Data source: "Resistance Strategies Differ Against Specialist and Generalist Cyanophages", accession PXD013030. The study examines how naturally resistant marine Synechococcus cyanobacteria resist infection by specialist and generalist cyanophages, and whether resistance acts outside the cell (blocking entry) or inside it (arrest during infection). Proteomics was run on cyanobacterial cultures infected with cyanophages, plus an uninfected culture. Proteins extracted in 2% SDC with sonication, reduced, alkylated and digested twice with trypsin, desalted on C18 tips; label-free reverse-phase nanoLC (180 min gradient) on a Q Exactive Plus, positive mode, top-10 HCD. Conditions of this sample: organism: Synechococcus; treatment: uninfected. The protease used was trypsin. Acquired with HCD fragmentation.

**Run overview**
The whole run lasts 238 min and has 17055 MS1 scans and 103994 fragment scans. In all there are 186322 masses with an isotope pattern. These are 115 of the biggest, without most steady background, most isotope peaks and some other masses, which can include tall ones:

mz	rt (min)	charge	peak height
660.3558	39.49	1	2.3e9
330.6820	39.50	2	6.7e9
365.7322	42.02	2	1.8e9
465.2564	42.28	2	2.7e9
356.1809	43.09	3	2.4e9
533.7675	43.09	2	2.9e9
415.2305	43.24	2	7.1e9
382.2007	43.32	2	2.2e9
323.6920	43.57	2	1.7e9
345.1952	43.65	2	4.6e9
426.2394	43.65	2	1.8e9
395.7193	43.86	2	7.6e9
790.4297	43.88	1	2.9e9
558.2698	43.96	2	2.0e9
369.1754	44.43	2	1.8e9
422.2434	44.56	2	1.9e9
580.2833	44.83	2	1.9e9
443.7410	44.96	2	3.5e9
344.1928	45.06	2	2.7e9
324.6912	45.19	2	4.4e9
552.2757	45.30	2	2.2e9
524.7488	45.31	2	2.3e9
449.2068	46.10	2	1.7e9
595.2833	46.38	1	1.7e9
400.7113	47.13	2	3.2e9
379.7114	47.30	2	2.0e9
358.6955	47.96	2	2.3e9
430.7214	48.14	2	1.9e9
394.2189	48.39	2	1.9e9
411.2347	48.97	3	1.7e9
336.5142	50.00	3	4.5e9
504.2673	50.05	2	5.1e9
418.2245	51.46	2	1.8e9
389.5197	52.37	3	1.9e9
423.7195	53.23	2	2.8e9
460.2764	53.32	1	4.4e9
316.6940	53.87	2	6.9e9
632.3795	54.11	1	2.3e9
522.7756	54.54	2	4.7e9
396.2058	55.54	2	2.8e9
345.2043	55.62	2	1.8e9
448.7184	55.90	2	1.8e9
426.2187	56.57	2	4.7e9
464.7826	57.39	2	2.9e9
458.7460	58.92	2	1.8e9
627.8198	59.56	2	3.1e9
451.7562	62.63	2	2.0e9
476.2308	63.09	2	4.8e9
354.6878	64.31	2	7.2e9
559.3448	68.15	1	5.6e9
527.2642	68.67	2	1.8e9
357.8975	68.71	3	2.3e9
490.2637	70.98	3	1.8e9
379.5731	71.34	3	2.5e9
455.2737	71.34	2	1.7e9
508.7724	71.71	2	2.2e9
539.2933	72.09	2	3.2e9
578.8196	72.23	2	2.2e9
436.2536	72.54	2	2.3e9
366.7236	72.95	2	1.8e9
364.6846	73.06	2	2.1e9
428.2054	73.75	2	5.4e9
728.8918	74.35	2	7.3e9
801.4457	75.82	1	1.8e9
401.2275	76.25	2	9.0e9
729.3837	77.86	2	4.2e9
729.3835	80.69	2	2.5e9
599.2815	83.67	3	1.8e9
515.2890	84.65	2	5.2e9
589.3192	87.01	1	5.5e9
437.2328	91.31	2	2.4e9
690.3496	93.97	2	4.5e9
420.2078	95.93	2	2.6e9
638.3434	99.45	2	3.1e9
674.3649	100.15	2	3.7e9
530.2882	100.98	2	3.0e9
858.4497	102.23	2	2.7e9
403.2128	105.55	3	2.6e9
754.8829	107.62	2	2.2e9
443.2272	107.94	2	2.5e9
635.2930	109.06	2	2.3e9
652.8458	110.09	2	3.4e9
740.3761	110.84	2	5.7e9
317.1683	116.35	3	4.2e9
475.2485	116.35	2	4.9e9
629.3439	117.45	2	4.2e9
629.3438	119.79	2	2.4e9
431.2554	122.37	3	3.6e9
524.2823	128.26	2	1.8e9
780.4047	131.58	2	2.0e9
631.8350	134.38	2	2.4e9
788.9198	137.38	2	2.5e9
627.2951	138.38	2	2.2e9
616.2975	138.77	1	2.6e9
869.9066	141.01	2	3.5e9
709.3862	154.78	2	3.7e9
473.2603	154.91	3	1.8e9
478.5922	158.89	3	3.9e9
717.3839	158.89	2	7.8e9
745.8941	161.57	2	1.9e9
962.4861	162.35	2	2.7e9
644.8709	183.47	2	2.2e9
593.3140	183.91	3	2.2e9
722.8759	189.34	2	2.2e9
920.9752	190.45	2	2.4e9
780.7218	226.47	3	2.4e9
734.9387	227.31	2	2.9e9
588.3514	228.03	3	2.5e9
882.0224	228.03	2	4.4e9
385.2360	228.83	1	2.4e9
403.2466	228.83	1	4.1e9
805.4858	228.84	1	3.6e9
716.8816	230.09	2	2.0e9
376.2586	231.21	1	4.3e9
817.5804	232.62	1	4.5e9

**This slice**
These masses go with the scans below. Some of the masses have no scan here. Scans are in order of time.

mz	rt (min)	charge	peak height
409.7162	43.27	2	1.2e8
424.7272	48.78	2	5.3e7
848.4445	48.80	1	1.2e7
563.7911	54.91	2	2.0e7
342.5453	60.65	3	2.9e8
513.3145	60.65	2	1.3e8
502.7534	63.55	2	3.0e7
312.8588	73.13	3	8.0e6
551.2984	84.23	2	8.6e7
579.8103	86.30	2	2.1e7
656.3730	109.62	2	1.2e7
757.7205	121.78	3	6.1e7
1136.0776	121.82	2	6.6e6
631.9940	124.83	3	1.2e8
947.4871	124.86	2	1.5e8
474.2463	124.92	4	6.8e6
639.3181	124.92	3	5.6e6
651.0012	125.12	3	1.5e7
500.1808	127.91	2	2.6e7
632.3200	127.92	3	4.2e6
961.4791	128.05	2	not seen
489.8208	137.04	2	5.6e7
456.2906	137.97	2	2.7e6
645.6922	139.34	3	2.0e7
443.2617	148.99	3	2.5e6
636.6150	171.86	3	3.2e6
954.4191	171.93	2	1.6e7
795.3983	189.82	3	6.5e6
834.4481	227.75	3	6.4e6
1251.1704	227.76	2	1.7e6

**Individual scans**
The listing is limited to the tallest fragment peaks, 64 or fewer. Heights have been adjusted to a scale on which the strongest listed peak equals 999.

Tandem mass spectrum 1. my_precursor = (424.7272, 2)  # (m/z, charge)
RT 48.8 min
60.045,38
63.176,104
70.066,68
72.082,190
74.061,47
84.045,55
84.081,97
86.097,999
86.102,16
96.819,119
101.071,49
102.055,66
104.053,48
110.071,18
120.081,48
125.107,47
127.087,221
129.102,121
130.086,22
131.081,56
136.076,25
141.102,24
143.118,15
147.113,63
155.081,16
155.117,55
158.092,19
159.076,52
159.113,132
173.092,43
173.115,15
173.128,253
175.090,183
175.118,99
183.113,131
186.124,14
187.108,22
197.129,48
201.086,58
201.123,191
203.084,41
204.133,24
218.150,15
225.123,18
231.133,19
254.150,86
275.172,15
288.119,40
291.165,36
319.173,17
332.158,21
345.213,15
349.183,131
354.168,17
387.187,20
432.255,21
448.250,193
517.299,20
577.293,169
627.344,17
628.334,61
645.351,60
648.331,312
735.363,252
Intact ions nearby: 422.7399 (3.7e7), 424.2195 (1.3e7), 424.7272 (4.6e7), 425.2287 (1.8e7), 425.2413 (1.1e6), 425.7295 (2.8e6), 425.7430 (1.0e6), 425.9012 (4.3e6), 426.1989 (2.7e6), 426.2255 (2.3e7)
Ion assignments:
* 175.12 = y(1)
* 349.18 = y(3)
* 448.25 = y(4)
* 577.29 = y(5)
* 648.33 = y(6)
* 735.36 = y(7)
* 201.12 = b(2)
* 158.09 = y(1)-17
* 332.16 = y(3)-17
* 183.11 = b(2)-18
* 254.15 = b(3)-18
* 173.13 = a(2)
* 131.08 = int. SA-28
* 159.08 = int. SA
* 159.11 = int. VS-28
* 173.09 = int. AE-28
* 187.11 = int. VS
* 201.09 = int. AE
* 288.12 = int. SAE
* 387.19 = int. SAEV
* 60.05 = S immonium
* 72.08 = V immonium
* 84.05 = E-18 immonium
* 86.10 = L/I immonium
* 102.06 = E immonium
Candidate peptides:
#1 LSAEVSSR 0.99

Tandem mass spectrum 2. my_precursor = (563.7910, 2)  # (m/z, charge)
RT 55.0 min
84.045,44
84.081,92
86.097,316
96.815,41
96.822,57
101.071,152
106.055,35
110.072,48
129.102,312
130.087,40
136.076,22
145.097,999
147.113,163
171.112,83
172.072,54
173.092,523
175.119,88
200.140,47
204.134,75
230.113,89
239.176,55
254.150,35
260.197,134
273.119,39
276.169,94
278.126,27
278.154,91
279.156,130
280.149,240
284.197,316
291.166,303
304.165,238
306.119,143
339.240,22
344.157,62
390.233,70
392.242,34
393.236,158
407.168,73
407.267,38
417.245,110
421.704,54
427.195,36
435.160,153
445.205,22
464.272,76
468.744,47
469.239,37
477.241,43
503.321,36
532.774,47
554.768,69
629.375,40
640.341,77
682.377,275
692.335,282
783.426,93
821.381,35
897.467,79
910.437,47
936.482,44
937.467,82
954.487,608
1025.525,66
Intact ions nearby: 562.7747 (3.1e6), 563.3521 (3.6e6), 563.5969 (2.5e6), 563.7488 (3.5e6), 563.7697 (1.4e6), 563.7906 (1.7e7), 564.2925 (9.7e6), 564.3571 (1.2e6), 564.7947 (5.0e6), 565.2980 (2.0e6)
Ion assignments: -
Candidate peptides: unknown

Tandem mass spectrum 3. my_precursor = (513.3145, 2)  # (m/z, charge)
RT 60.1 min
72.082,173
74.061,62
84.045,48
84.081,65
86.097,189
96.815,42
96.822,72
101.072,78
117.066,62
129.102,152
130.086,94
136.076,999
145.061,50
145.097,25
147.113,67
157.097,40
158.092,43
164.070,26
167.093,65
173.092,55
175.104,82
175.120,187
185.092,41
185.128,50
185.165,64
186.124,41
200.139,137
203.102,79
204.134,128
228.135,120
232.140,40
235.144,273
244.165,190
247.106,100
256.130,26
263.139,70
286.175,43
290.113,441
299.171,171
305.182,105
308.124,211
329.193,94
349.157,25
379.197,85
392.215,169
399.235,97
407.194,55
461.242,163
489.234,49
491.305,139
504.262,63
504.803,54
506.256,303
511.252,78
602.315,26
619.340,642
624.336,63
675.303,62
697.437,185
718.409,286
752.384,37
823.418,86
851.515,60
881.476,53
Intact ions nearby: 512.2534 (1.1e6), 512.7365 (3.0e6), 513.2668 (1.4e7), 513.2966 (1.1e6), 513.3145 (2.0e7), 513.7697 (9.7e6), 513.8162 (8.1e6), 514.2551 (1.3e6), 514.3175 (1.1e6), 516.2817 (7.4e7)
Ion assignments:
* 175.12 = y(1)
* 232.14 = y(2)
* 697.44 = y(7)
* 173.09 = b(2)
* 329.19 = b(3)
* 851.52 = b(9)
* 158.09 = y(1)-17
* 74.06 = a(1)
* 145.10 = a(2)
* 504.80 = prec-17^2+
* 72.08 = V immonium
* 86.10 = L/I immonium
Candidate peptides:
#1 TARPGVLVGR 0.90

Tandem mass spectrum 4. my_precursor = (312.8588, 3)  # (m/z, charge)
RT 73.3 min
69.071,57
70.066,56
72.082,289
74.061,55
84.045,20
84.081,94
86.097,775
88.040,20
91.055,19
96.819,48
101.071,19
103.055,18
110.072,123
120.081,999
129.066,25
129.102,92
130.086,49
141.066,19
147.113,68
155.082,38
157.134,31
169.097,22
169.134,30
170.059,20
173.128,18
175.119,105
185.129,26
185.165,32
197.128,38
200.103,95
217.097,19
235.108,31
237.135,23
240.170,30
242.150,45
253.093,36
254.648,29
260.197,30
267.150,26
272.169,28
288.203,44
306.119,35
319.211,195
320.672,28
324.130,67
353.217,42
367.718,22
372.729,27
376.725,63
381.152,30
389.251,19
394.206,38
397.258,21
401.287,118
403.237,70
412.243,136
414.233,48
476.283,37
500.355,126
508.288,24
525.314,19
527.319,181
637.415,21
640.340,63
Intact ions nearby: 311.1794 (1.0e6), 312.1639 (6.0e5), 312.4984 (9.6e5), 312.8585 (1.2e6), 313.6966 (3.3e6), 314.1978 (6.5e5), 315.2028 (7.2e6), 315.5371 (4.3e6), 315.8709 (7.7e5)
Ion assignments:
* 175.12 = y(1)
* 288.20 = y(2)
* 401.29 = y(3)
* 500.36 = y(4)
* 637.42 = y(5)
* 319.21 = y(5)^2+
* 376.73 = y(6)^2+
* 412.24 = y(7)^2+
* 185.13 = b(2)
* 367.72 = y(6)-18^2+
* 403.24 = y(7)-18^2+
* 157.13 = a(2)
* 237.14 = int. HV
* 253.09 = int. DH
* 324.13 = int. ADH
* 72.08 = V immonium
* 86.10 = L/I immonium
* 88.04 = D immonium
* 110.07 = H immonium
Candidate peptides:
#1 IADHVLLR 0.99

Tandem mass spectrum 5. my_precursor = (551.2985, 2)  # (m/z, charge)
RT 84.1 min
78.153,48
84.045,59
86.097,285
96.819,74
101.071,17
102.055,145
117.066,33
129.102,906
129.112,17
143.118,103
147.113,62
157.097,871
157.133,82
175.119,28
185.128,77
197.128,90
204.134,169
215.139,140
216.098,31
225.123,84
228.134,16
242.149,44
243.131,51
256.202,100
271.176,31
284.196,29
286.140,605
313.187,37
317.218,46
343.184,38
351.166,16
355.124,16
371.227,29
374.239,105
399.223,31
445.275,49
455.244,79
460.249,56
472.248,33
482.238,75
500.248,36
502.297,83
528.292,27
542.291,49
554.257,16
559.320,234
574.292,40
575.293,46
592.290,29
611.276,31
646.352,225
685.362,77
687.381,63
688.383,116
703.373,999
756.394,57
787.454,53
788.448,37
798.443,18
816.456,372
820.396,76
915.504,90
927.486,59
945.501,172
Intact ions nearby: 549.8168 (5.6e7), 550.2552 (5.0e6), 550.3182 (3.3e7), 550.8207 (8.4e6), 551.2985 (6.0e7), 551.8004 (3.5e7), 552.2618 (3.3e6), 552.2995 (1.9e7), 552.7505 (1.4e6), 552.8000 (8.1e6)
Ion assignments:
* 147.11 = y(1)
* 204.13 = y(2)
* 317.22 = y(3)
* 374.24 = y(4)
* 445.28 = y(5)
* 502.30 = y(6)
* 559.32 = y(7)
* 646.35 = y(8)
* 703.37 = y(9)
* 816.46 = y(10)
* 945.50 = y(11)
* 157.10 = b(2)
* 286.14 = b(3)
* 399.22 = b(4)
* 685.36 = y(9)-18
* 343.18 = y(9)-18^2+
* 798.44 = y(10)-18
* 927.49 = y(11)-18
* 129.10 = a(2)
* 371.23 = a(4)
* 542.29 = prec-18^2+
* 228.13 = int. GLG
* 84.05 = E-18 immonium
* 86.10 = L/I immonium
* 102.06 = E immonium
Candidate peptides:
#1 GVELGSGGAGLGK 0.99
Likely co-fragmented peptide: LAGAVLNPSTR, 2+, precursor 549.82. Ions: y(1) 175.12, b(2) 185.13, b(3) 242.15, b(4) 313.19, y(4) 460.25, y(5) 574.29, y(6) 687.38

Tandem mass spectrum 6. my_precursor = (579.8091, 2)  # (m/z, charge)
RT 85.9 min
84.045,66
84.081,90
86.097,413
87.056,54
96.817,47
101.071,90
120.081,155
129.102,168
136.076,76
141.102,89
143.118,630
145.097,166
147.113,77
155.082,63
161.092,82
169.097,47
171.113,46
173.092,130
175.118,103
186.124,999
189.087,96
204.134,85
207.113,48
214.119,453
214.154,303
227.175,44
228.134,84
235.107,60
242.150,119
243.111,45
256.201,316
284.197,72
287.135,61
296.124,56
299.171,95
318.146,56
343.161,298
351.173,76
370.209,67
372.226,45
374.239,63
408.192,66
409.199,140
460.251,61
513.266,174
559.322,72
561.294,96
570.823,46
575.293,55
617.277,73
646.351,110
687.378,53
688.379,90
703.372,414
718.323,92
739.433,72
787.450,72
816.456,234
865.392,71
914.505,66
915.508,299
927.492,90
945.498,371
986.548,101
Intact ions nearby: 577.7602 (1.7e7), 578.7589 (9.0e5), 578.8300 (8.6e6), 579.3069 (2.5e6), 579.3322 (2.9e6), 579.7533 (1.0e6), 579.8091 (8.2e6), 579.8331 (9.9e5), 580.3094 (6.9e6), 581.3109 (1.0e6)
Compared with scan 5, the neutral mass is about 57.02 Da heavier. Shared peaks include scan 5's y(1), y(2), y(4), y(7), y(8), y(9), y(10) and y(11). Shifted by that mass: scan 5's b(2) to 214.12, b(3) to 343.16.
Ion assignments:
* 147.11 = y(1)
* 204.13 = y(2)
* 374.24 = y(4)
* 559.32 = y(7)
* 646.35 = y(8)
* 703.37 = y(9)
* 816.46 = y(10)
* 945.50 = y(11)
* 214.12 = b(2)
* 343.16 = b(3)
* 513.27 = b(5)
* 129.10 = y(1)-18
* 927.49 = y(11)-18
* 87.06 = a(1)
* 186.12 = a(2)
* 143.12 = int. LG-28
* 171.11 = int. LG
* 228.13 = int. GLG
* 242.15 = int. AGL
* 299.17 = int. GAGL
* 84.05 = E-18 immonium
* 84.08 = K-17 immonium
* 86.10 = L/I immonium
Candidate peptides:
#1 (cam)-GVELGSGGAGLGK 0.70

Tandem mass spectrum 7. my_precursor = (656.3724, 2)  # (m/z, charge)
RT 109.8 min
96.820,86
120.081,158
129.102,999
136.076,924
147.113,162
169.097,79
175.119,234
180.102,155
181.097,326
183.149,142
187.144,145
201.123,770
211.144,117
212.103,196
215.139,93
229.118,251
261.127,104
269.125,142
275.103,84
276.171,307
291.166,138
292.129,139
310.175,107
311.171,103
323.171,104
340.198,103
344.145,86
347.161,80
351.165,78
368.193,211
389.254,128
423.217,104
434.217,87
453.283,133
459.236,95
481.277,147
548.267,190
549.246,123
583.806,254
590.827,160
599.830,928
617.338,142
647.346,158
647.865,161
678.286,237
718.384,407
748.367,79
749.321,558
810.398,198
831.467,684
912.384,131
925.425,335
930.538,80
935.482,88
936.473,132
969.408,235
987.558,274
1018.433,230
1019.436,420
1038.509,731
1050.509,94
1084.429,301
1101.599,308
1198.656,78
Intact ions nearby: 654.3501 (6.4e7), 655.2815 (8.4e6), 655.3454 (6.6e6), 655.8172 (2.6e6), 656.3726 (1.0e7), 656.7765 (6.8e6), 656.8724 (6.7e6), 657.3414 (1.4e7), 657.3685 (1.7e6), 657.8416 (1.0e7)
Ion assignments:
* 175.12 = y(1)
* 617.34 = y(5)
* 718.38 = y(6)
* 831.47 = y(7)
* 930.54 = y(8)
* 987.56 = y(9)
* 1101.60 = y(10)
* 1198.66 = y(11)
* 599.83 = y(11)^2+
* 211.14 = b(2)
* 481.28 = b(5)
* 590.83 = y(11)-18^2+
* 183.15 = a(2)
* 453.28 = a(5)
* 647.87 = prec-17^2+
* 269.13 = int. PNG
* 368.19 = int. PNGV
Candidate peptides:
#1 IPNGVLTSNQIR 0.99
Likely co-fragmented peptide: FKLDYVAADGSK, 2+, precursor 657.34. Ions: y(1) 147.11, b(2) 276.17, y(3) 291.17, b(3) 389.25, y(6) 548.27, y(8) 810.40, y(9) 925.43, y(10) 1038.51

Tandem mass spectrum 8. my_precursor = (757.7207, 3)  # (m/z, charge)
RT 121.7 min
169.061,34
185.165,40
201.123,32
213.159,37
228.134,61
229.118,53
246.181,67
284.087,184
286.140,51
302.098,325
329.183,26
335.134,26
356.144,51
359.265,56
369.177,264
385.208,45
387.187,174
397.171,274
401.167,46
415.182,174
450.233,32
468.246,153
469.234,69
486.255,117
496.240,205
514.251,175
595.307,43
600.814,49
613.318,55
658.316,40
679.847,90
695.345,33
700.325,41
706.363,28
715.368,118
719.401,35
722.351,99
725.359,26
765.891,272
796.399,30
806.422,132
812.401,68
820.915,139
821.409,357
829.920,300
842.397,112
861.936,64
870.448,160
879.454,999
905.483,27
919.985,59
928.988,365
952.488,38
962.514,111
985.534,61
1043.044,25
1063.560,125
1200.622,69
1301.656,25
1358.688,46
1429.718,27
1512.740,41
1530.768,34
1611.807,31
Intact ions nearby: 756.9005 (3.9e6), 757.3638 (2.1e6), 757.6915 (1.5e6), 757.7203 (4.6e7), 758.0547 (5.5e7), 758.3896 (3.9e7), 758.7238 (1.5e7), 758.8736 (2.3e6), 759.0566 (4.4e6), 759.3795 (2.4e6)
Ion assignments:
* 246.18 = y(2)
* 359.27 = y(3)
* 806.42 = y(8)
* 962.51 = y(10)
* 1063.56 = y(11)
* 1200.62 = y(12)
* 600.81 = y(12)^2+
* 1301.66 = y(13)
* 1358.69 = y(14)
* 679.85 = y(14)^2+
* 1429.72 = y(15)
* 715.37 = y(15)^2+
* 1530.77 = y(16)
* 765.89 = y(16)^2+
* 829.92 = y(17)^2+
* 879.45 = y(18)^2+
* 928.99 = y(19)^2+
* 985.53 = y(20)^2+
* 1043.04 = y(21)^2+
* 302.10 = b(3)
* 415.18 = b(4)
* 514.25 = b(5)
* 613.32 = b(6)
* 706.36 = y(15)-18^2+
* 820.92 = y(17)-18^2+
* 821.41 = y(17)-17^2+
* 870.45 = y(18)-18^2+
* 919.99 = y(19)-18^2+
* 169.06 = b(2)-18
* 284.09 = b(3)-18
* 397.17 = b(4)-18
* 496.24 = b(5)-18
* 595.31 = b(6)-18
* 387.19 = a(4)
* 486.26 = a(5)
* 185.17 = int. LV-28
* 201.12 = int. DL-28
* 213.16 = int. LV
* 228.13 = int. VQ
* 229.12 = int. DL
* 286.14 = int. GDL
* 329.18 = int. VQT
* 385.21 = int. GDLV
Candidate peptides:
#1 EGDLVVQTAGTHTGVSGSTDLVK 0.99

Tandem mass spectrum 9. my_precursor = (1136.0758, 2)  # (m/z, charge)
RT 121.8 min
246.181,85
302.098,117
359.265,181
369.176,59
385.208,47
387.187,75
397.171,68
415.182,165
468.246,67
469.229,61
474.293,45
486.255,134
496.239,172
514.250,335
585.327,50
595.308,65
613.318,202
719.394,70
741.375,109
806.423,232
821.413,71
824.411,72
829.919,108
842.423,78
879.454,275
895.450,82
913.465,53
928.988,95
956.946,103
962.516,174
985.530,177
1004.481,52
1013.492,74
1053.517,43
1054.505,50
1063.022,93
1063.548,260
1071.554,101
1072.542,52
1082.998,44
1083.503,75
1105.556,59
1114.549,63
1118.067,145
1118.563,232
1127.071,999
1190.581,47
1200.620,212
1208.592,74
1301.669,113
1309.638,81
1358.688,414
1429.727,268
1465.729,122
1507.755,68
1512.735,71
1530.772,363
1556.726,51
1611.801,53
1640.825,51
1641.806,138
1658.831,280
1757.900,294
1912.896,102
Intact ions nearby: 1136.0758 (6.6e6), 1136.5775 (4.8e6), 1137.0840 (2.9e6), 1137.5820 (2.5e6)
The same neutral mass as scan 8, at another charge and at about the same time. The peaks in common include scan 8's y(13), y(14), y(15), y(16), y(17)^2+, y(18)^2+, y(19)^2+ and y(20)^2+.
Ion assignments:
* 246.18 = y(2)
* 359.27 = y(3)
* 474.29 = y(4)
* 719.39 = y(7)
* 806.42 = y(8)
* 962.52 = y(10)
* 1200.62 = y(12)
* 1301.67 = y(13)
* 1358.69 = y(14)
* 1429.73 = y(15)
* 1530.77 = y(16)
* 1658.83 = y(17)
* 829.92 = y(17)^2+
* 1757.90 = y(18)
* 879.45 = y(18)^2+
* 928.99 = y(19)^2+
* 985.53 = y(20)^2+
* 1071.55 = y(22)^2+
* 302.10 = b(3)
* 415.18 = b(4)
* 514.25 = b(5)
* 613.32 = b(6)
* 741.38 = b(7)
* 842.42 = b(8)
* 913.47 = b(9)
* 1208.59 = b(12)
* 1309.64 = b(13)
* 1465.73 = b(15)
* 1912.90 = b(20)
* 956.95 = b(20)^2+
* 1013.49 = b(21)^2+
* 1063.02 = b(22)^2+
* 1640.83 = y(17)-18
* 1641.81 = y(17)-17
* 821.41 = y(17)-17^2+
* 397.17 = b(4)-18
* 496.24 = b(5)-18
* 595.31 = b(6)-18
* 824.41 = b(8)-18
* 895.45 = b(9)-18
* 1053.52 = b(11)-18
* 1054.51 = b(11)-17
* 1190.58 = b(12)-18
* 1004.48 = b(21)-18^2+
* 387.19 = a(4)
* 486.26 = a(5)
* 585.33 = a(6)
* 1127.07 = prec-18^2+
* 385.21 = int. GDLV
Candidate peptides:
#1 EGDLVVQTAGTHTGVSGSTDLVK 0.99

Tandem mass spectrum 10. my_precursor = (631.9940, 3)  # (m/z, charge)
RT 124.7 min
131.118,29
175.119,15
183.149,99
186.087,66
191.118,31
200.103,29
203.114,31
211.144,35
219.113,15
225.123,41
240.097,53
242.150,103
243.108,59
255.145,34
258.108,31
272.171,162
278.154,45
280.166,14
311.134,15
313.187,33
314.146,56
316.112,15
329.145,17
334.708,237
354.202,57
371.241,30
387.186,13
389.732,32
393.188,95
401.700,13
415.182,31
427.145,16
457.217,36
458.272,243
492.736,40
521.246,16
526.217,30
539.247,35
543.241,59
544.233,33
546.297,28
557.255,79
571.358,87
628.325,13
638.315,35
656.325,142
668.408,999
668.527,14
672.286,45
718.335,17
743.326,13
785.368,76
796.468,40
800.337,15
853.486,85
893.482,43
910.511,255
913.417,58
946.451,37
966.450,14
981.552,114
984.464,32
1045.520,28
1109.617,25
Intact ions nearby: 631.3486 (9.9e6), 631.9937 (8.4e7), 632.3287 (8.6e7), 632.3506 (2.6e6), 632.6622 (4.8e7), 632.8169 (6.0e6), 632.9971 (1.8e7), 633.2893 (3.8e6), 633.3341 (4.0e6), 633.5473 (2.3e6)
Ion assignments:
* 175.12 = y(1)
* 272.17 = y(2)
* 371.24 = y(3)
* 458.27 = y(4)
* 571.36 = y(5)
* 668.41 = y(6)
* 334.71 = y(6)^2+
* 796.47 = y(7)
* 853.49 = y(8)
* 910.51 = y(9)
* 981.55 = y(10)
* 1109.62 = y(11)
* 242.15 = b(2)
* 313.19 = b(3)
* 557.26 = b(5)
* 656.33 = b(6)
* 785.37 = b(7)
* 984.46 = b(9)
* 255.15 = y(2)-17
* 389.73 = y(7)-18^2+
* 893.48 = y(9)-17
* 546.30 = y(11)-18^2+
* 225.12 = b(2)-17
* 539.25 = b(5)-18
* 638.32 = b(6)-18
* 966.45 = b(9)-18
* 183.15 = int. PI-28
* 186.09 = int. GQ
* 200.10 = int. QA
* 211.14 = int. PI
* 240.10 = int. EQ-18
* 243.11 = int. GGQ
* 258.11 = int. EQ
* 311.13 = int. QAE-18
* 314.15 = int. QAGG
* 316.11 = int. AED
* 329.15 = int. QAE
* 415.18 = int. AEDV
Candidate peptides:
#1 IQAEDVEQAGGQPISVPR 0.99

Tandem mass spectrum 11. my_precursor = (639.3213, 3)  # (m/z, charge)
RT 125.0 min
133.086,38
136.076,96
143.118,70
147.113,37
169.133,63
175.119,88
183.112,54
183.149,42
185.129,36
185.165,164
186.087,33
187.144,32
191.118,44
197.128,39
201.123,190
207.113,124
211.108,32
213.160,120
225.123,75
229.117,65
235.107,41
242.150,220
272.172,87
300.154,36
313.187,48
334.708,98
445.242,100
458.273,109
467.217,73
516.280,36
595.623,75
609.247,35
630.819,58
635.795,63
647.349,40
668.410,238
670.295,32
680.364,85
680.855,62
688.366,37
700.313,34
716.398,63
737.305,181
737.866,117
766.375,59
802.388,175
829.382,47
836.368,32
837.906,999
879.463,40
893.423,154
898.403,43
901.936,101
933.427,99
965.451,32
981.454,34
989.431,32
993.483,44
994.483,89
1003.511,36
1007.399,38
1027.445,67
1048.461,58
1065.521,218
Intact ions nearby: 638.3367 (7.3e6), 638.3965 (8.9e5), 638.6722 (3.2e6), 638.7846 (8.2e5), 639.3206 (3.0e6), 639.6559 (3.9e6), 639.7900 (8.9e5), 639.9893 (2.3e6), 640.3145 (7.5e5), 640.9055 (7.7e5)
Against scan 10, the neutral mass is about 21.98 Da heavier. Recurring here: that scan's b(2), b(3), y(1), y(2), y(4), y(6) and y(6)^2+.
Ion assignments:
* 175.12 = y(1)
* 272.17 = y(2)
* 458.27 = y(4)
* 668.41 = y(6)
* 334.71 = y(6)^2+
* 630.82 = y(12)^2+
* 737.87 = y(14)^2+
* 802.39 = y(15)^2+
* 837.91 = y(16)^2+
* 901.94 = y(17)^2+
* 242.15 = b(2)
* 313.19 = b(3)
* 893.42 = y(17)-17^2+
* 225.12 = b(2)-17
* 169.13 = int. VP-28
* 183.11 = int. IS-18
* 186.09 = int. GQ
* 197.13 = int. VP
* 201.12 = int. IS
Candidate peptides:
#1 IQAEDVEQAGGQPISVPR, carrying a sodium ion in place of a proton (+21.982 Da) at an undetermined site 0.90

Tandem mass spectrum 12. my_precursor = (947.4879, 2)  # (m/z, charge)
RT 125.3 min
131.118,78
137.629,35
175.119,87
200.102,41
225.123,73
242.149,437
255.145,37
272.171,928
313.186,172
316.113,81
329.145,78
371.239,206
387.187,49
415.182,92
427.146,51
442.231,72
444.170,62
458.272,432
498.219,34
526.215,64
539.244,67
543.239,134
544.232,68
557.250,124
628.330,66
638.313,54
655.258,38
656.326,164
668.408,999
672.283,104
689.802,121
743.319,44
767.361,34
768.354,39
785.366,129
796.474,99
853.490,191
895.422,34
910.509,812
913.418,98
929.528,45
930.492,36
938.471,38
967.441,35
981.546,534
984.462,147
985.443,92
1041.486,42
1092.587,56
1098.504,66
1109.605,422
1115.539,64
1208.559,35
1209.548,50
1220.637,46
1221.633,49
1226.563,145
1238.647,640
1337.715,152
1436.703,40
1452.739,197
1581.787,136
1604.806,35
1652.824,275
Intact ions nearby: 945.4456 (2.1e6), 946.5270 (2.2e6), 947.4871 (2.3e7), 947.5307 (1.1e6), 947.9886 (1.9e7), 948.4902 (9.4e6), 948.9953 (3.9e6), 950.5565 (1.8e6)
Same neutral mass as scan 10, in a different charge state. Shared peaks include scan 10's y(3), y(4), y(6), y(7), y(8), y(9), y(10) and y(11).
Ion assignments:
* 175.12 = y(1)
* 272.17 = y(2)
* 371.24 = y(3)
* 458.27 = y(4)
* 668.41 = y(6)
* 796.47 = y(7)
* 853.49 = y(8)
* 910.51 = y(9)
* 981.55 = y(10)
* 1109.61 = y(11)
* 1238.65 = y(12)
* 1337.72 = y(13)
* 1452.74 = y(14)
* 1581.79 = y(15)
* 1652.82 = y(16)
* 242.15 = b(2)
* 313.19 = b(3)
* 442.23 = b(4)
* 557.25 = b(5)
* 656.33 = b(6)
* 785.37 = b(7)
* 913.42 = b(8)
* 984.46 = b(9)
* 1041.49 = b(10)
* 1098.50 = b(11)
* 1226.56 = b(12)
* 1436.70 = b(14)
* 255.15 = y(2)-17
* 1092.59 = y(11)-17
* 1220.64 = y(12)-18
* 225.12 = b(2)-17
* 539.24 = b(5)-18
* 638.31 = b(6)-18
* 767.36 = b(7)-18
* 895.42 = b(8)-18
* 967.44 = b(9)-17
* 1208.56 = b(12)-18
* 628.33 = a(6)
* 938.47 = prec-18^2+
* 200.10 = int. QA
* 316.11 = int. AED
* 329.15 = int. QAE
* 415.18 = int. AEDV
* 444.17 = int. QAED
* 1221.63 = y(12)-18 isotope
Candidate peptides:
#1 IQAEDVEQAGGQPISVPR 0.99

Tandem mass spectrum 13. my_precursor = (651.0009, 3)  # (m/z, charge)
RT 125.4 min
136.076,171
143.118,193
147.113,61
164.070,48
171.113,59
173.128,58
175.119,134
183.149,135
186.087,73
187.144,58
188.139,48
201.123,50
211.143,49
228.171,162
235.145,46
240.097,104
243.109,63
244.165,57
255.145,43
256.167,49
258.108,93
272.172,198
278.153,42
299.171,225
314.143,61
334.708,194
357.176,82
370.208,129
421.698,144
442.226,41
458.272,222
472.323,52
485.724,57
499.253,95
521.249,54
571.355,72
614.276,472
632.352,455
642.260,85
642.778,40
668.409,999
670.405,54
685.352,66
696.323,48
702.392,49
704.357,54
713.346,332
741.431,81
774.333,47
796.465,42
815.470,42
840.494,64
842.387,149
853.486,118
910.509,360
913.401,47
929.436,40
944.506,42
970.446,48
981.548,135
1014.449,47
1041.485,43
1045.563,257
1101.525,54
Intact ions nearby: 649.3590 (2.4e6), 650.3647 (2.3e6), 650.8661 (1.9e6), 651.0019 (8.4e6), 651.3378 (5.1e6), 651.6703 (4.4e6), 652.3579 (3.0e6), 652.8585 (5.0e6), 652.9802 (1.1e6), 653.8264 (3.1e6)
Compared with scan 12, the neutral mass is about 57.02 Da heavier. Shared peaks include scan 12's y(1), y(2), y(4), y(6), y(7), y(8), y(9) and y(10). Moved by the same mass: that scan's b(2) to 299.17, b(3) to 370.21, b(4) to 499.25, b(5) to 614.28, b(6) to 713.35.
Ion assignments:
* 175.12 = y(1)
* 272.17 = y(2)
* 458.27 = y(4)
* 571.36 = y(5)
* 668.41 = y(6)
* 334.71 = y(6)^2+
* 796.47 = y(7)
* 853.49 = y(8)
* 910.51 = y(9)
* 981.55 = y(10)
* 171.11 = b(1)
* 299.17 = b(2)
* 370.21 = b(3)
* 499.25 = b(4)
* 614.28 = b(5)
* 713.35 = b(6)
* 842.39 = b(7)
* 970.45 = b(8)
* 1041.49 = b(9)
* 255.15 = y(2)-17
* 696.32 = b(6)-17
* 143.12 = a(1)
* 685.35 = a(6)
* 173.13 = int. IS-28
* 183.15 = int. PI-28
* 186.09 = int. GQ
* 201.12 = int. IS
* 211.14 = int. PI
* 240.10 = int. EQ-18
* 243.11 = int. GGQ
* 258.11 = int. EQ
* 314.14 = int. QAGG
* 357.18 = int. VEQ
Candidate peptides:
#1 (cam)-IQAEDVEQAGGQPISVPR 0.90

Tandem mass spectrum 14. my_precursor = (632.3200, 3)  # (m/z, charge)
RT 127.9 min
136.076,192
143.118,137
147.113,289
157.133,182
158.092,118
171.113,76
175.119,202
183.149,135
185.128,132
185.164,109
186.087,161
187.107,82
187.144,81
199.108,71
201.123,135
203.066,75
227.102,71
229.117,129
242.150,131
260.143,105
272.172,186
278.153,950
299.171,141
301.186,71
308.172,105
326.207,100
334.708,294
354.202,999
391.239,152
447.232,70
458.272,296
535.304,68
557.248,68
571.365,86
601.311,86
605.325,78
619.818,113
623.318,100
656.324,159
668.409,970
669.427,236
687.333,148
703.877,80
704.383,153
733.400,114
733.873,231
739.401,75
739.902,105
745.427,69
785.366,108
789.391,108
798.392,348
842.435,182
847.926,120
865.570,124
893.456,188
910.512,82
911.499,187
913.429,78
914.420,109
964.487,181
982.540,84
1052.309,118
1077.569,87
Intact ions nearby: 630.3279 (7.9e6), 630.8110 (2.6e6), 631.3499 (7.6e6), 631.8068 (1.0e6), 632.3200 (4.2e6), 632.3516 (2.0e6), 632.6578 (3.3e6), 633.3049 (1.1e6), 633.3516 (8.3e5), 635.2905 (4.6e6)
Compared with scan 12, this peptide measures about 0.98 Da heavier. Shared peaks include that scan's b(2), b(6), b(7), b(8), y(1), y(2), y(4) and y(6). Shifted by that mass: scan 12's y(9) to 911.50, y(10) to 982.54.
Ion assignments:
* 175.12 = y(1)
* 272.17 = y(2)
* 458.27 = y(4)
* 668.41 = y(6)
* 334.71 = y(6)^2+
* 911.50 = y(9)
* 982.54 = y(10)
* 242.15 = b(2)
* 656.32 = b(6)
* 785.37 = b(7)
* 913.43 = b(8)
* 158.09 = y(1)-17
* 186.09 = int. AGG
Candidate peptides:
#1 IQAEDVEQAGGQ(deam)PISVPR 0.90
#2 IQAEDVEQ(deam)AGGQPISVPR 0.05
The site of the modification is ambiguous.

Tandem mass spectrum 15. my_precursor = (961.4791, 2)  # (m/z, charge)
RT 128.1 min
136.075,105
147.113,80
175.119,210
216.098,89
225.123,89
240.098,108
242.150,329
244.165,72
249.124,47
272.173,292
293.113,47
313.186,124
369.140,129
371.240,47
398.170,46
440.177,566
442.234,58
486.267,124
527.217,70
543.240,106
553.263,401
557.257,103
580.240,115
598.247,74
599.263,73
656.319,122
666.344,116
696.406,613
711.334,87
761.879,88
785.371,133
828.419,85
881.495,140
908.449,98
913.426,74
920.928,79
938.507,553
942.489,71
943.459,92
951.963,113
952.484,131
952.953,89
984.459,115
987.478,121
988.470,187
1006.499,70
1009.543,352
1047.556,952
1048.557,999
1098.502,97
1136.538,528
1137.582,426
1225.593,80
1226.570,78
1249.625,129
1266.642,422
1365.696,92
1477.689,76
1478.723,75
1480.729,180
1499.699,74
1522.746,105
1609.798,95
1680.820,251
Relative to scan 12, this peptide measures about 27.98 Da heavier. The peaks in common include scan 12's b(7), b(8), b(9), b(11), b(12), y(1), y(2) and y(3). Shifted by that mass: scan 12's y(4) to 486.27, y(6) to 696.41, y(9) to 938.51, y(10) to 1009.54, y(11) to 1137.58.
Ion assignments:
* 175.12 = y(1)
* 272.17 = y(2)
* 371.24 = y(3)
* 486.27 = y(4)
* 696.41 = y(6)
* 881.50 = y(8)
* 938.51 = y(9)
* 1009.54 = y(10)
* 1137.58 = y(11)
* 1266.64 = y(12)
* 1365.70 = y(13)
* 1480.73 = y(14)
* 1609.80 = y(15)
* 1680.82 = y(16)
* 242.15 = b(2)
* 313.19 = b(3)
* 442.23 = b(4)
* 557.26 = b(5)
* 656.32 = b(6)
* 785.37 = b(7)
* 913.43 = b(8)
* 984.46 = b(9)
* 1098.50 = b(11)
* 1226.57 = b(12)
* 1249.63 = y(12)-17
* 225.12 = b(2)-17
* 952.48 = prec-18^2+
* 952.95 = prec-17^2+
Candidate peptides:
#1 IQAEDVEQAGGQPIS(fo)VPR 0.90

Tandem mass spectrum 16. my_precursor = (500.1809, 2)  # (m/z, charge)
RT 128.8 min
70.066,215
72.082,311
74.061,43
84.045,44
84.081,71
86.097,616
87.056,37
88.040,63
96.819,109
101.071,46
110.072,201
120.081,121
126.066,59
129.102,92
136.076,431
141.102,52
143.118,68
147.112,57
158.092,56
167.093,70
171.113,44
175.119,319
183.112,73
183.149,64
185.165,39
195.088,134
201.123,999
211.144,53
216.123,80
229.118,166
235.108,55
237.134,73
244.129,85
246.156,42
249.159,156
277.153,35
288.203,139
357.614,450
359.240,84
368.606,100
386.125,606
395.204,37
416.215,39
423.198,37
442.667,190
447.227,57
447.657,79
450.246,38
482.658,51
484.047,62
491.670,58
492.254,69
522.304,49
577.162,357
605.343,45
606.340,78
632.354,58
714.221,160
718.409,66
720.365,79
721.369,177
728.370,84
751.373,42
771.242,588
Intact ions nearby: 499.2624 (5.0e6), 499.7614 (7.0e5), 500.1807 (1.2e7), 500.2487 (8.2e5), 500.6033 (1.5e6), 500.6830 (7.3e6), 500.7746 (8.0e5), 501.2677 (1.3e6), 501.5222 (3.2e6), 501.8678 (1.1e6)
Ion assignments: -
Candidate peptides: not identified

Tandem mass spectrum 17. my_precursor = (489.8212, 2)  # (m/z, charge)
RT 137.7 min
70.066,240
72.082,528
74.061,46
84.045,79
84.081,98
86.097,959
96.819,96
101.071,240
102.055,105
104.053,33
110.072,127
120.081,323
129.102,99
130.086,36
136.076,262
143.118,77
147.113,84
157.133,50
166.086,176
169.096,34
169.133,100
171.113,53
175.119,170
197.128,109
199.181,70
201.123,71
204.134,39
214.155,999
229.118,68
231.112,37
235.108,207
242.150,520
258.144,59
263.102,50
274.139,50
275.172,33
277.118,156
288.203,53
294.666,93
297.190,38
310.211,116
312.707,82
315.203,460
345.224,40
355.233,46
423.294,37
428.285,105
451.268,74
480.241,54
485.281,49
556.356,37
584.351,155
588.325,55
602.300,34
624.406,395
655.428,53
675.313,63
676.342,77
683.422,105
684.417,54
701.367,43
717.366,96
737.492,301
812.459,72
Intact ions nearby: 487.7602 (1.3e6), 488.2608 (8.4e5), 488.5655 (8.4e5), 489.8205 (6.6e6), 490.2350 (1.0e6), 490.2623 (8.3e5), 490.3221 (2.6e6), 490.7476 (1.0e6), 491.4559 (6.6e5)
Ion assignments:
* 147.11 = y(1)
* 315.20 = y(3)
* 428.29 = y(4)
* 624.41 = y(6)
* 312.71 = y(6)^2+
* 737.49 = y(7)
* 242.15 = b(2)
* 355.23 = b(3)
* 129.10 = y(1)-18
* 130.09 = y(1)-17
* 201.12 = y(2)-17
* 297.19 = y(3)-18
* 101.07 = a(1)
* 214.16 = a(2)
* 169.10 = int. PA
* 169.13 = int. PV-28
* 197.13 = int. PV
* 310.21 = int. LPV
* 423.29 = int. ILPV
* 70.07 = P immonium
* 72.08 = V immonium
* 84.08 = K-17 immonium
* 86.10 = L/I immonium
Candidate peptides:
#1 (cam)-AILPVLPAK 0.60

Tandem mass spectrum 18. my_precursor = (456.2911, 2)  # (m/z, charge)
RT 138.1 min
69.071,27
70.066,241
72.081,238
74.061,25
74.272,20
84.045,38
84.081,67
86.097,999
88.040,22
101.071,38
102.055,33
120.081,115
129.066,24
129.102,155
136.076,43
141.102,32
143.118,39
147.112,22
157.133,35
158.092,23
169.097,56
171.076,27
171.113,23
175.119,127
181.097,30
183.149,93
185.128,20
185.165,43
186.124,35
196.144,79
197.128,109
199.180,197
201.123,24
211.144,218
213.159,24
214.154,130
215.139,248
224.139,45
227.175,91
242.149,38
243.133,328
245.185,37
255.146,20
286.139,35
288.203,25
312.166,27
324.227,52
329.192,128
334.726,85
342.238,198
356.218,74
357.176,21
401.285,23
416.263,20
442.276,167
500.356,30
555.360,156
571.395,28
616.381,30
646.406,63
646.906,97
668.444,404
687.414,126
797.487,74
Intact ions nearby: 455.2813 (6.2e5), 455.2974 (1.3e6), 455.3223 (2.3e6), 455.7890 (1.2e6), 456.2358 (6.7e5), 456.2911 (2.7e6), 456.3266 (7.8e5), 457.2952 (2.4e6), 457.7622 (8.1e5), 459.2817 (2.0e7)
Ion assignments:
* 175.12 = y(1)
* 329.19 = y(3)
* 442.28 = y(4)
* 555.36 = y(5)
* 668.44 = y(6)
* 334.73 = y(6)^2+
* 797.49 = y(7)
* 243.13 = b(2)
* 356.22 = b(3)
* 158.09 = y(1)-17
* 255.15 = y(2)-17
* 312.17 = y(3)-17
* 215.14 = a(2)
* 143.12 = int. LG-28
* 171.11 = int. LG
* 199.18 = int. IL-28
* 227.18 = int. IL
* 70.07 = P immonium
* 84.05 = E-18 immonium
* 86.10 = L/I immonium
* 102.06 = E immonium
Candidate peptides:
#1 IEILLGPR as its M+1 isotope 0.99

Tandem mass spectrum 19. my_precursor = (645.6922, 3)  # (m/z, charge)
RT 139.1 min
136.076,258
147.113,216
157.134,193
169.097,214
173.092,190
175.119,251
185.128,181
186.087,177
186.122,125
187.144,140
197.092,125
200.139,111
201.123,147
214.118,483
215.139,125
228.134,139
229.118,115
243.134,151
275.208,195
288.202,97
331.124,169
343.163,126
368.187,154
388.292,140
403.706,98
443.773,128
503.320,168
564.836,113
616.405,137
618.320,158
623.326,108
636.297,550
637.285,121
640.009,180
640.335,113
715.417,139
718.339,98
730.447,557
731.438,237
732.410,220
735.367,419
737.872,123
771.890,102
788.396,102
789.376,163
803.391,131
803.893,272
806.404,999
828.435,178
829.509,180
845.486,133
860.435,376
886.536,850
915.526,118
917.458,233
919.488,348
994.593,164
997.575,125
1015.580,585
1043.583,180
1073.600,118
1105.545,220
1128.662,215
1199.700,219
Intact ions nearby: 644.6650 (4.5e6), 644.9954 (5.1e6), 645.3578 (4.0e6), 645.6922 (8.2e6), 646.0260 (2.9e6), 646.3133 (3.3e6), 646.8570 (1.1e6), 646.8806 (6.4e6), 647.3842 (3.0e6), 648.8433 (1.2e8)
Ion assignments:
* 147.11 = y(1)
* 275.21 = y(2)
* 388.29 = y(3)
* 503.32 = y(4)
* 616.41 = y(5)
* 730.45 = y(6)
* 829.51 = y(7)
* 886.54 = y(8)
* 443.77 = y(8)^2+
* 1015.58 = y(9)
* 1128.66 = y(10)
* 564.84 = y(10)^2+
* 1199.70 = y(11)
* 636.30 = b(5)
* 735.37 = b(6)
* 368.19 = b(6)^2+
* 806.40 = b(7)
* 403.71 = b(7)^2+
* 919.49 = b(8)
* 1105.55 = b(10)
* 997.58 = y(9)-18
* 718.34 = b(6)-17
* 788.40 = b(7)-18
* 789.38 = b(7)-17
* 157.13 = int. AL-28
* 185.13 = int. AL
* 186.12 = int. VN-28
* 200.14 = int. NL-28
* 201.12 = int. LD-28
* 214.12 = int. VN
* 215.14 = int. LE-28
* 228.13 = int. NL
* 229.12 = int. LD
* 243.13 = int. LE
* 343.16 = int. NLD
* 136.08 = Y immonium
Candidate peptides:
#1 KTENYVALEGVNLDIKK as its M+1 isotope 0.99

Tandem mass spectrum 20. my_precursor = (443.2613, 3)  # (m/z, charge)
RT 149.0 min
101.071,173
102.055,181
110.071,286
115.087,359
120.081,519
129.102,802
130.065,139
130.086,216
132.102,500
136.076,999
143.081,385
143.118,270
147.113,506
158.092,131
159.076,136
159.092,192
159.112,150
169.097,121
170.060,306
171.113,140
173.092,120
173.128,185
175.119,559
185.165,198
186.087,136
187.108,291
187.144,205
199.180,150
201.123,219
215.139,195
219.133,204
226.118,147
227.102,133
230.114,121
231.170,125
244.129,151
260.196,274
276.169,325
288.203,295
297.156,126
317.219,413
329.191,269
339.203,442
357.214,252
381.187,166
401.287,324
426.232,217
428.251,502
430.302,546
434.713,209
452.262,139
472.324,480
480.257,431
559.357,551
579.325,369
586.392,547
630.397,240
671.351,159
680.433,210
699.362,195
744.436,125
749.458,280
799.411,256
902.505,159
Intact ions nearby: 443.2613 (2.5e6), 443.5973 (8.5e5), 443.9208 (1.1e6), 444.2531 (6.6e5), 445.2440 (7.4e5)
Ion assignments:
* 147.11 = y(1)
* 260.20 = y(2)
* 317.22 = y(3)
* 159.11 = y(3)^2+
* 430.30 = y(4)
* 586.39 = y(6)
* 749.46 = y(7)
* 244.13 = b(3)
* 381.19 = b(4)
* 480.26 = b(5)
* 579.33 = b(6)
* 799.41 = b(8)
* 129.10 = y(1)-18
* 130.09 = y(1)-17
* 226.12 = b(3)-18
* 452.26 = a(5)
* 110.07 = H immonium
* 136.08 = Y immonium
Candidate peptides:
#1 SGVHVVYGVLGLK 0.99
Likely co-fragmented peptide: AAATISANASAIIR, 3+, precursor 443.92. Ions: b(2) 143.08, y(1) 175.12, y(2) 288.20, y(3) 401.29, b(5) 428.25, y(4) 472.32, y(5) 559.36, y(6) 630.40, y(7) 744.44, y(9) 902.51

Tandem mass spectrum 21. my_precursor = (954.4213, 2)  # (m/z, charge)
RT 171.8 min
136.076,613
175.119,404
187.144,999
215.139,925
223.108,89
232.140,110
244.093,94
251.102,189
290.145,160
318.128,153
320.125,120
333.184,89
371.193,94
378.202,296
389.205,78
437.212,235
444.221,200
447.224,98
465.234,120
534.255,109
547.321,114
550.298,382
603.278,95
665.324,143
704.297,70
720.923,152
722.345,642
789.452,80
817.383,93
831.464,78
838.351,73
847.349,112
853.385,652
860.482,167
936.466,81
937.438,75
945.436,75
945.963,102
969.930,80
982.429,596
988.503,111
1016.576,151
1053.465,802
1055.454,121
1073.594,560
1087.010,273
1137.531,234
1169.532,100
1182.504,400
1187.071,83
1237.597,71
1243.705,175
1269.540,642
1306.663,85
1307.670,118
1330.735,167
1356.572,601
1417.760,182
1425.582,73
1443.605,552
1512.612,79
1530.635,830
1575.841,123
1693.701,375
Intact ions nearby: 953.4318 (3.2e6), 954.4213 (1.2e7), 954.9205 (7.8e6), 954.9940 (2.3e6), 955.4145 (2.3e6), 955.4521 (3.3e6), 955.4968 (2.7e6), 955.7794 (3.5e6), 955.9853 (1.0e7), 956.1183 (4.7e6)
Ion assignments:
* 175.12 = y(1)
* 290.15 = y(2)
* 437.21 = y(3)
* 550.30 = y(4)
* 665.32 = y(5)
* 722.35 = y(6)
* 853.39 = y(7)
* 982.43 = y(8)
* 1053.47 = y(9)
* 1182.50 = y(10)
* 1269.54 = y(11)
* 1356.57 = y(12)
* 1443.61 = y(13)
* 1530.64 = y(14)
* 1693.70 = y(15)
* 847.35 = y(15)^2+
* 215.14 = b(2)
* 378.20 = b(3)
* 465.23 = b(4)
* 1055.45 = b(10)
* 1425.58 = y(13)-18
* 1512.61 = y(14)-18
* 838.35 = y(15)-18^2+
* 447.22 = b(4)-18
* 534.26 = b(5)-18
* 187.14 = a(2)
* 223.11 = int. YS-28
* 251.10 = int. YS
* 136.08 = Y immonium
Candidate peptides:
#1 TLYSSSSEAEMGDLFDR 0.99

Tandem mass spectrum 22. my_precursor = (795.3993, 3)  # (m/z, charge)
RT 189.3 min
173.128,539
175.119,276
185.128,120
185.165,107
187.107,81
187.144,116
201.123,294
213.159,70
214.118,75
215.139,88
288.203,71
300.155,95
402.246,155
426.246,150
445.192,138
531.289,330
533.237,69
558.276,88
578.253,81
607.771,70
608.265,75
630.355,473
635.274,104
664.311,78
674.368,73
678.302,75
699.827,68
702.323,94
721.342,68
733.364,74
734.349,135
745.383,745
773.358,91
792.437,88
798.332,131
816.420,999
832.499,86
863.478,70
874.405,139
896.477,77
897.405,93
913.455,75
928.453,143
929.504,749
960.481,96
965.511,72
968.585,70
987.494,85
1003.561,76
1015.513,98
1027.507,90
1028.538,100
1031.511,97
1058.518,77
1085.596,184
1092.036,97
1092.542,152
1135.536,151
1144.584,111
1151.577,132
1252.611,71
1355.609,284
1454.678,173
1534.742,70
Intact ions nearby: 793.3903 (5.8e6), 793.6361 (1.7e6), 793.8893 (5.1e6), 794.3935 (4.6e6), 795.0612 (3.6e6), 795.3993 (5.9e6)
Ion assignments:
* 175.12 = y(1)
* 402.25 = y(3)
* 531.29 = y(4)
* 630.36 = y(5)
* 745.38 = y(6)
* 816.42 = y(7)
* 929.50 = y(8)
* 1085.60 = y(10)
* 1534.74 = y(14)
* 913.46 = y(16)^2+
* 1027.51 = y(18)^2+
* 1092.04 = y(19)^2+
* 201.12 = b(2)
* 445.19 = b(4)
* 558.28 = b(5)
* 721.34 = b(6)
* 1135.54 = b(10)
* 1355.61 = b(12)
* 678.30 = b(12)^2+
* 1454.68 = b(13)
* 173.13 = a(2)
* 185.13 = int. LA
* 185.17 = int. VL-28
* 213.16 = int. VL
* 300.16 = int. LAD
* 1092.54 = y(19)^2+ isotope
Candidate peptides:
#1 SIEDIYKGNDYGVLADVELNR as its M+1 isotope 0.99

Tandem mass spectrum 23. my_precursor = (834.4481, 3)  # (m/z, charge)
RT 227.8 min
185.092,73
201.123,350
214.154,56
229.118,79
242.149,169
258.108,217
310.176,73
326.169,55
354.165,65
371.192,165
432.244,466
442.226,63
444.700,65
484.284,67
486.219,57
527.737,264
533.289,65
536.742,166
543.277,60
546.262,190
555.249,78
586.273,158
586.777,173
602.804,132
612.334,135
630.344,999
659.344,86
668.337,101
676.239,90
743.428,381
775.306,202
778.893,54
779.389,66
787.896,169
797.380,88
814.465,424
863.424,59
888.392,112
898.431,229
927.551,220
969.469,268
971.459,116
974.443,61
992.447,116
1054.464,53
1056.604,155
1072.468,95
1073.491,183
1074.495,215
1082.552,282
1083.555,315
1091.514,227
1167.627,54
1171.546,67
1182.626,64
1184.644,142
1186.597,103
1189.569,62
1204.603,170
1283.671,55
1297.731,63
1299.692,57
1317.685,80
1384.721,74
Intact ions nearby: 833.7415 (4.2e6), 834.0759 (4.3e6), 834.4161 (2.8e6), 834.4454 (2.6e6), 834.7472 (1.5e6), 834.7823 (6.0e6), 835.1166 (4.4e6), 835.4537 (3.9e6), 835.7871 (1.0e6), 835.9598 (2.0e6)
Ion assignments:
* 432.24 = y(4)
* 533.29 = y(5)
* 630.34 = y(6)
* 743.43 = y(7)
* 814.47 = y(8)
* 927.55 = y(9)
* 1184.64 = y(11)
* 1297.73 = y(12)
* 242.15 = b(2)
* 992.45 = b(8)
* 1091.51 = b(9)
* 1204.60 = b(10)
* 1317.69 = b(11)
* 612.33 = y(6)-18
* 1167.63 = y(11)-17
* 326.17 = b(3)-17
* 974.44 = b(8)-18
* 1074.50 = b(9)-17
* 1186.60 = b(10)-18
* 214.15 = a(2)
* 185.09 = int. PS
* 201.12 = int. ID-28
* 229.12 = int. ID
* 258.11 = int. QE
* 371.19 = int. LQE
* 442.23 = int. QELA
Candidate peptides:
#1 QLTIDC(cam)FNVLLQELAIPTPSTK 0.99

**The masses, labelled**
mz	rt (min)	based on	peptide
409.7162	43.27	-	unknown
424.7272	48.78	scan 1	LSAEVSSR
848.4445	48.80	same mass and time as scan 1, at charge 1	LSAEVSSR
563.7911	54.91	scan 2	unknown
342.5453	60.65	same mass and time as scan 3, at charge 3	TARPGVLVGR
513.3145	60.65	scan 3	TARPGVLVGR
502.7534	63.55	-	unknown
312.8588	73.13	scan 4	IADHVLLR
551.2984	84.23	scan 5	GVELGSGGAGLGK
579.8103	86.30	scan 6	(cam)-GVELGSGGAGLGK (uncertain)
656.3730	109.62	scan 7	IPNGVLTSNQIR
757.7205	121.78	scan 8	EGDLVVQTAGTHTGVSGSTDLVK
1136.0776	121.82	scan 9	EGDLVVQTAGTHTGVSGSTDLVK
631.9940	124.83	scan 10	IQAEDVEQAGGQPISVPR
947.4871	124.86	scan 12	IQAEDVEQAGGQPISVPR
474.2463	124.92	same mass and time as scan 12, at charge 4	IQAEDVEQAGGQPISVPR
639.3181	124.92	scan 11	IQAEDVEQAGGQPISVPR + a sodium ion in place of a proton (+21.982 Da) (site open)
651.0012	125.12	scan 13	(cam)-IQAEDVEQAGGQPISVPR
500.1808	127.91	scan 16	unknown
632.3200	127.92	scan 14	IQAEDVEQAGGQ(deam)PISVPR (site uncertain)
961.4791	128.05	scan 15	IQAEDVEQAGGQPIS(fo)VPR
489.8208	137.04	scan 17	(cam)-AILPVLPAK (uncertain)
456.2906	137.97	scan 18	IEILLGPR as its M+1 isotope
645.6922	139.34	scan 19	KTENYVALEGVNLDIKK as its M+1 isotope
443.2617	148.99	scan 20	SGVHVVYGVLGLK
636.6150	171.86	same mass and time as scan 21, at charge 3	TLYSSSSEAEMGDLFDR
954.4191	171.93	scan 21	TLYSSSSEAEMGDLFDR
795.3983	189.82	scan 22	SIEDIYKGNDYGVLADVELNR as its M+1 isotope
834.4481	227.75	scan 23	QLTIDC(cam)FNVLLQELAIPTPSTK
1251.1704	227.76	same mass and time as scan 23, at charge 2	QLTIDC(cam)FNVLLQELAIPTPSTK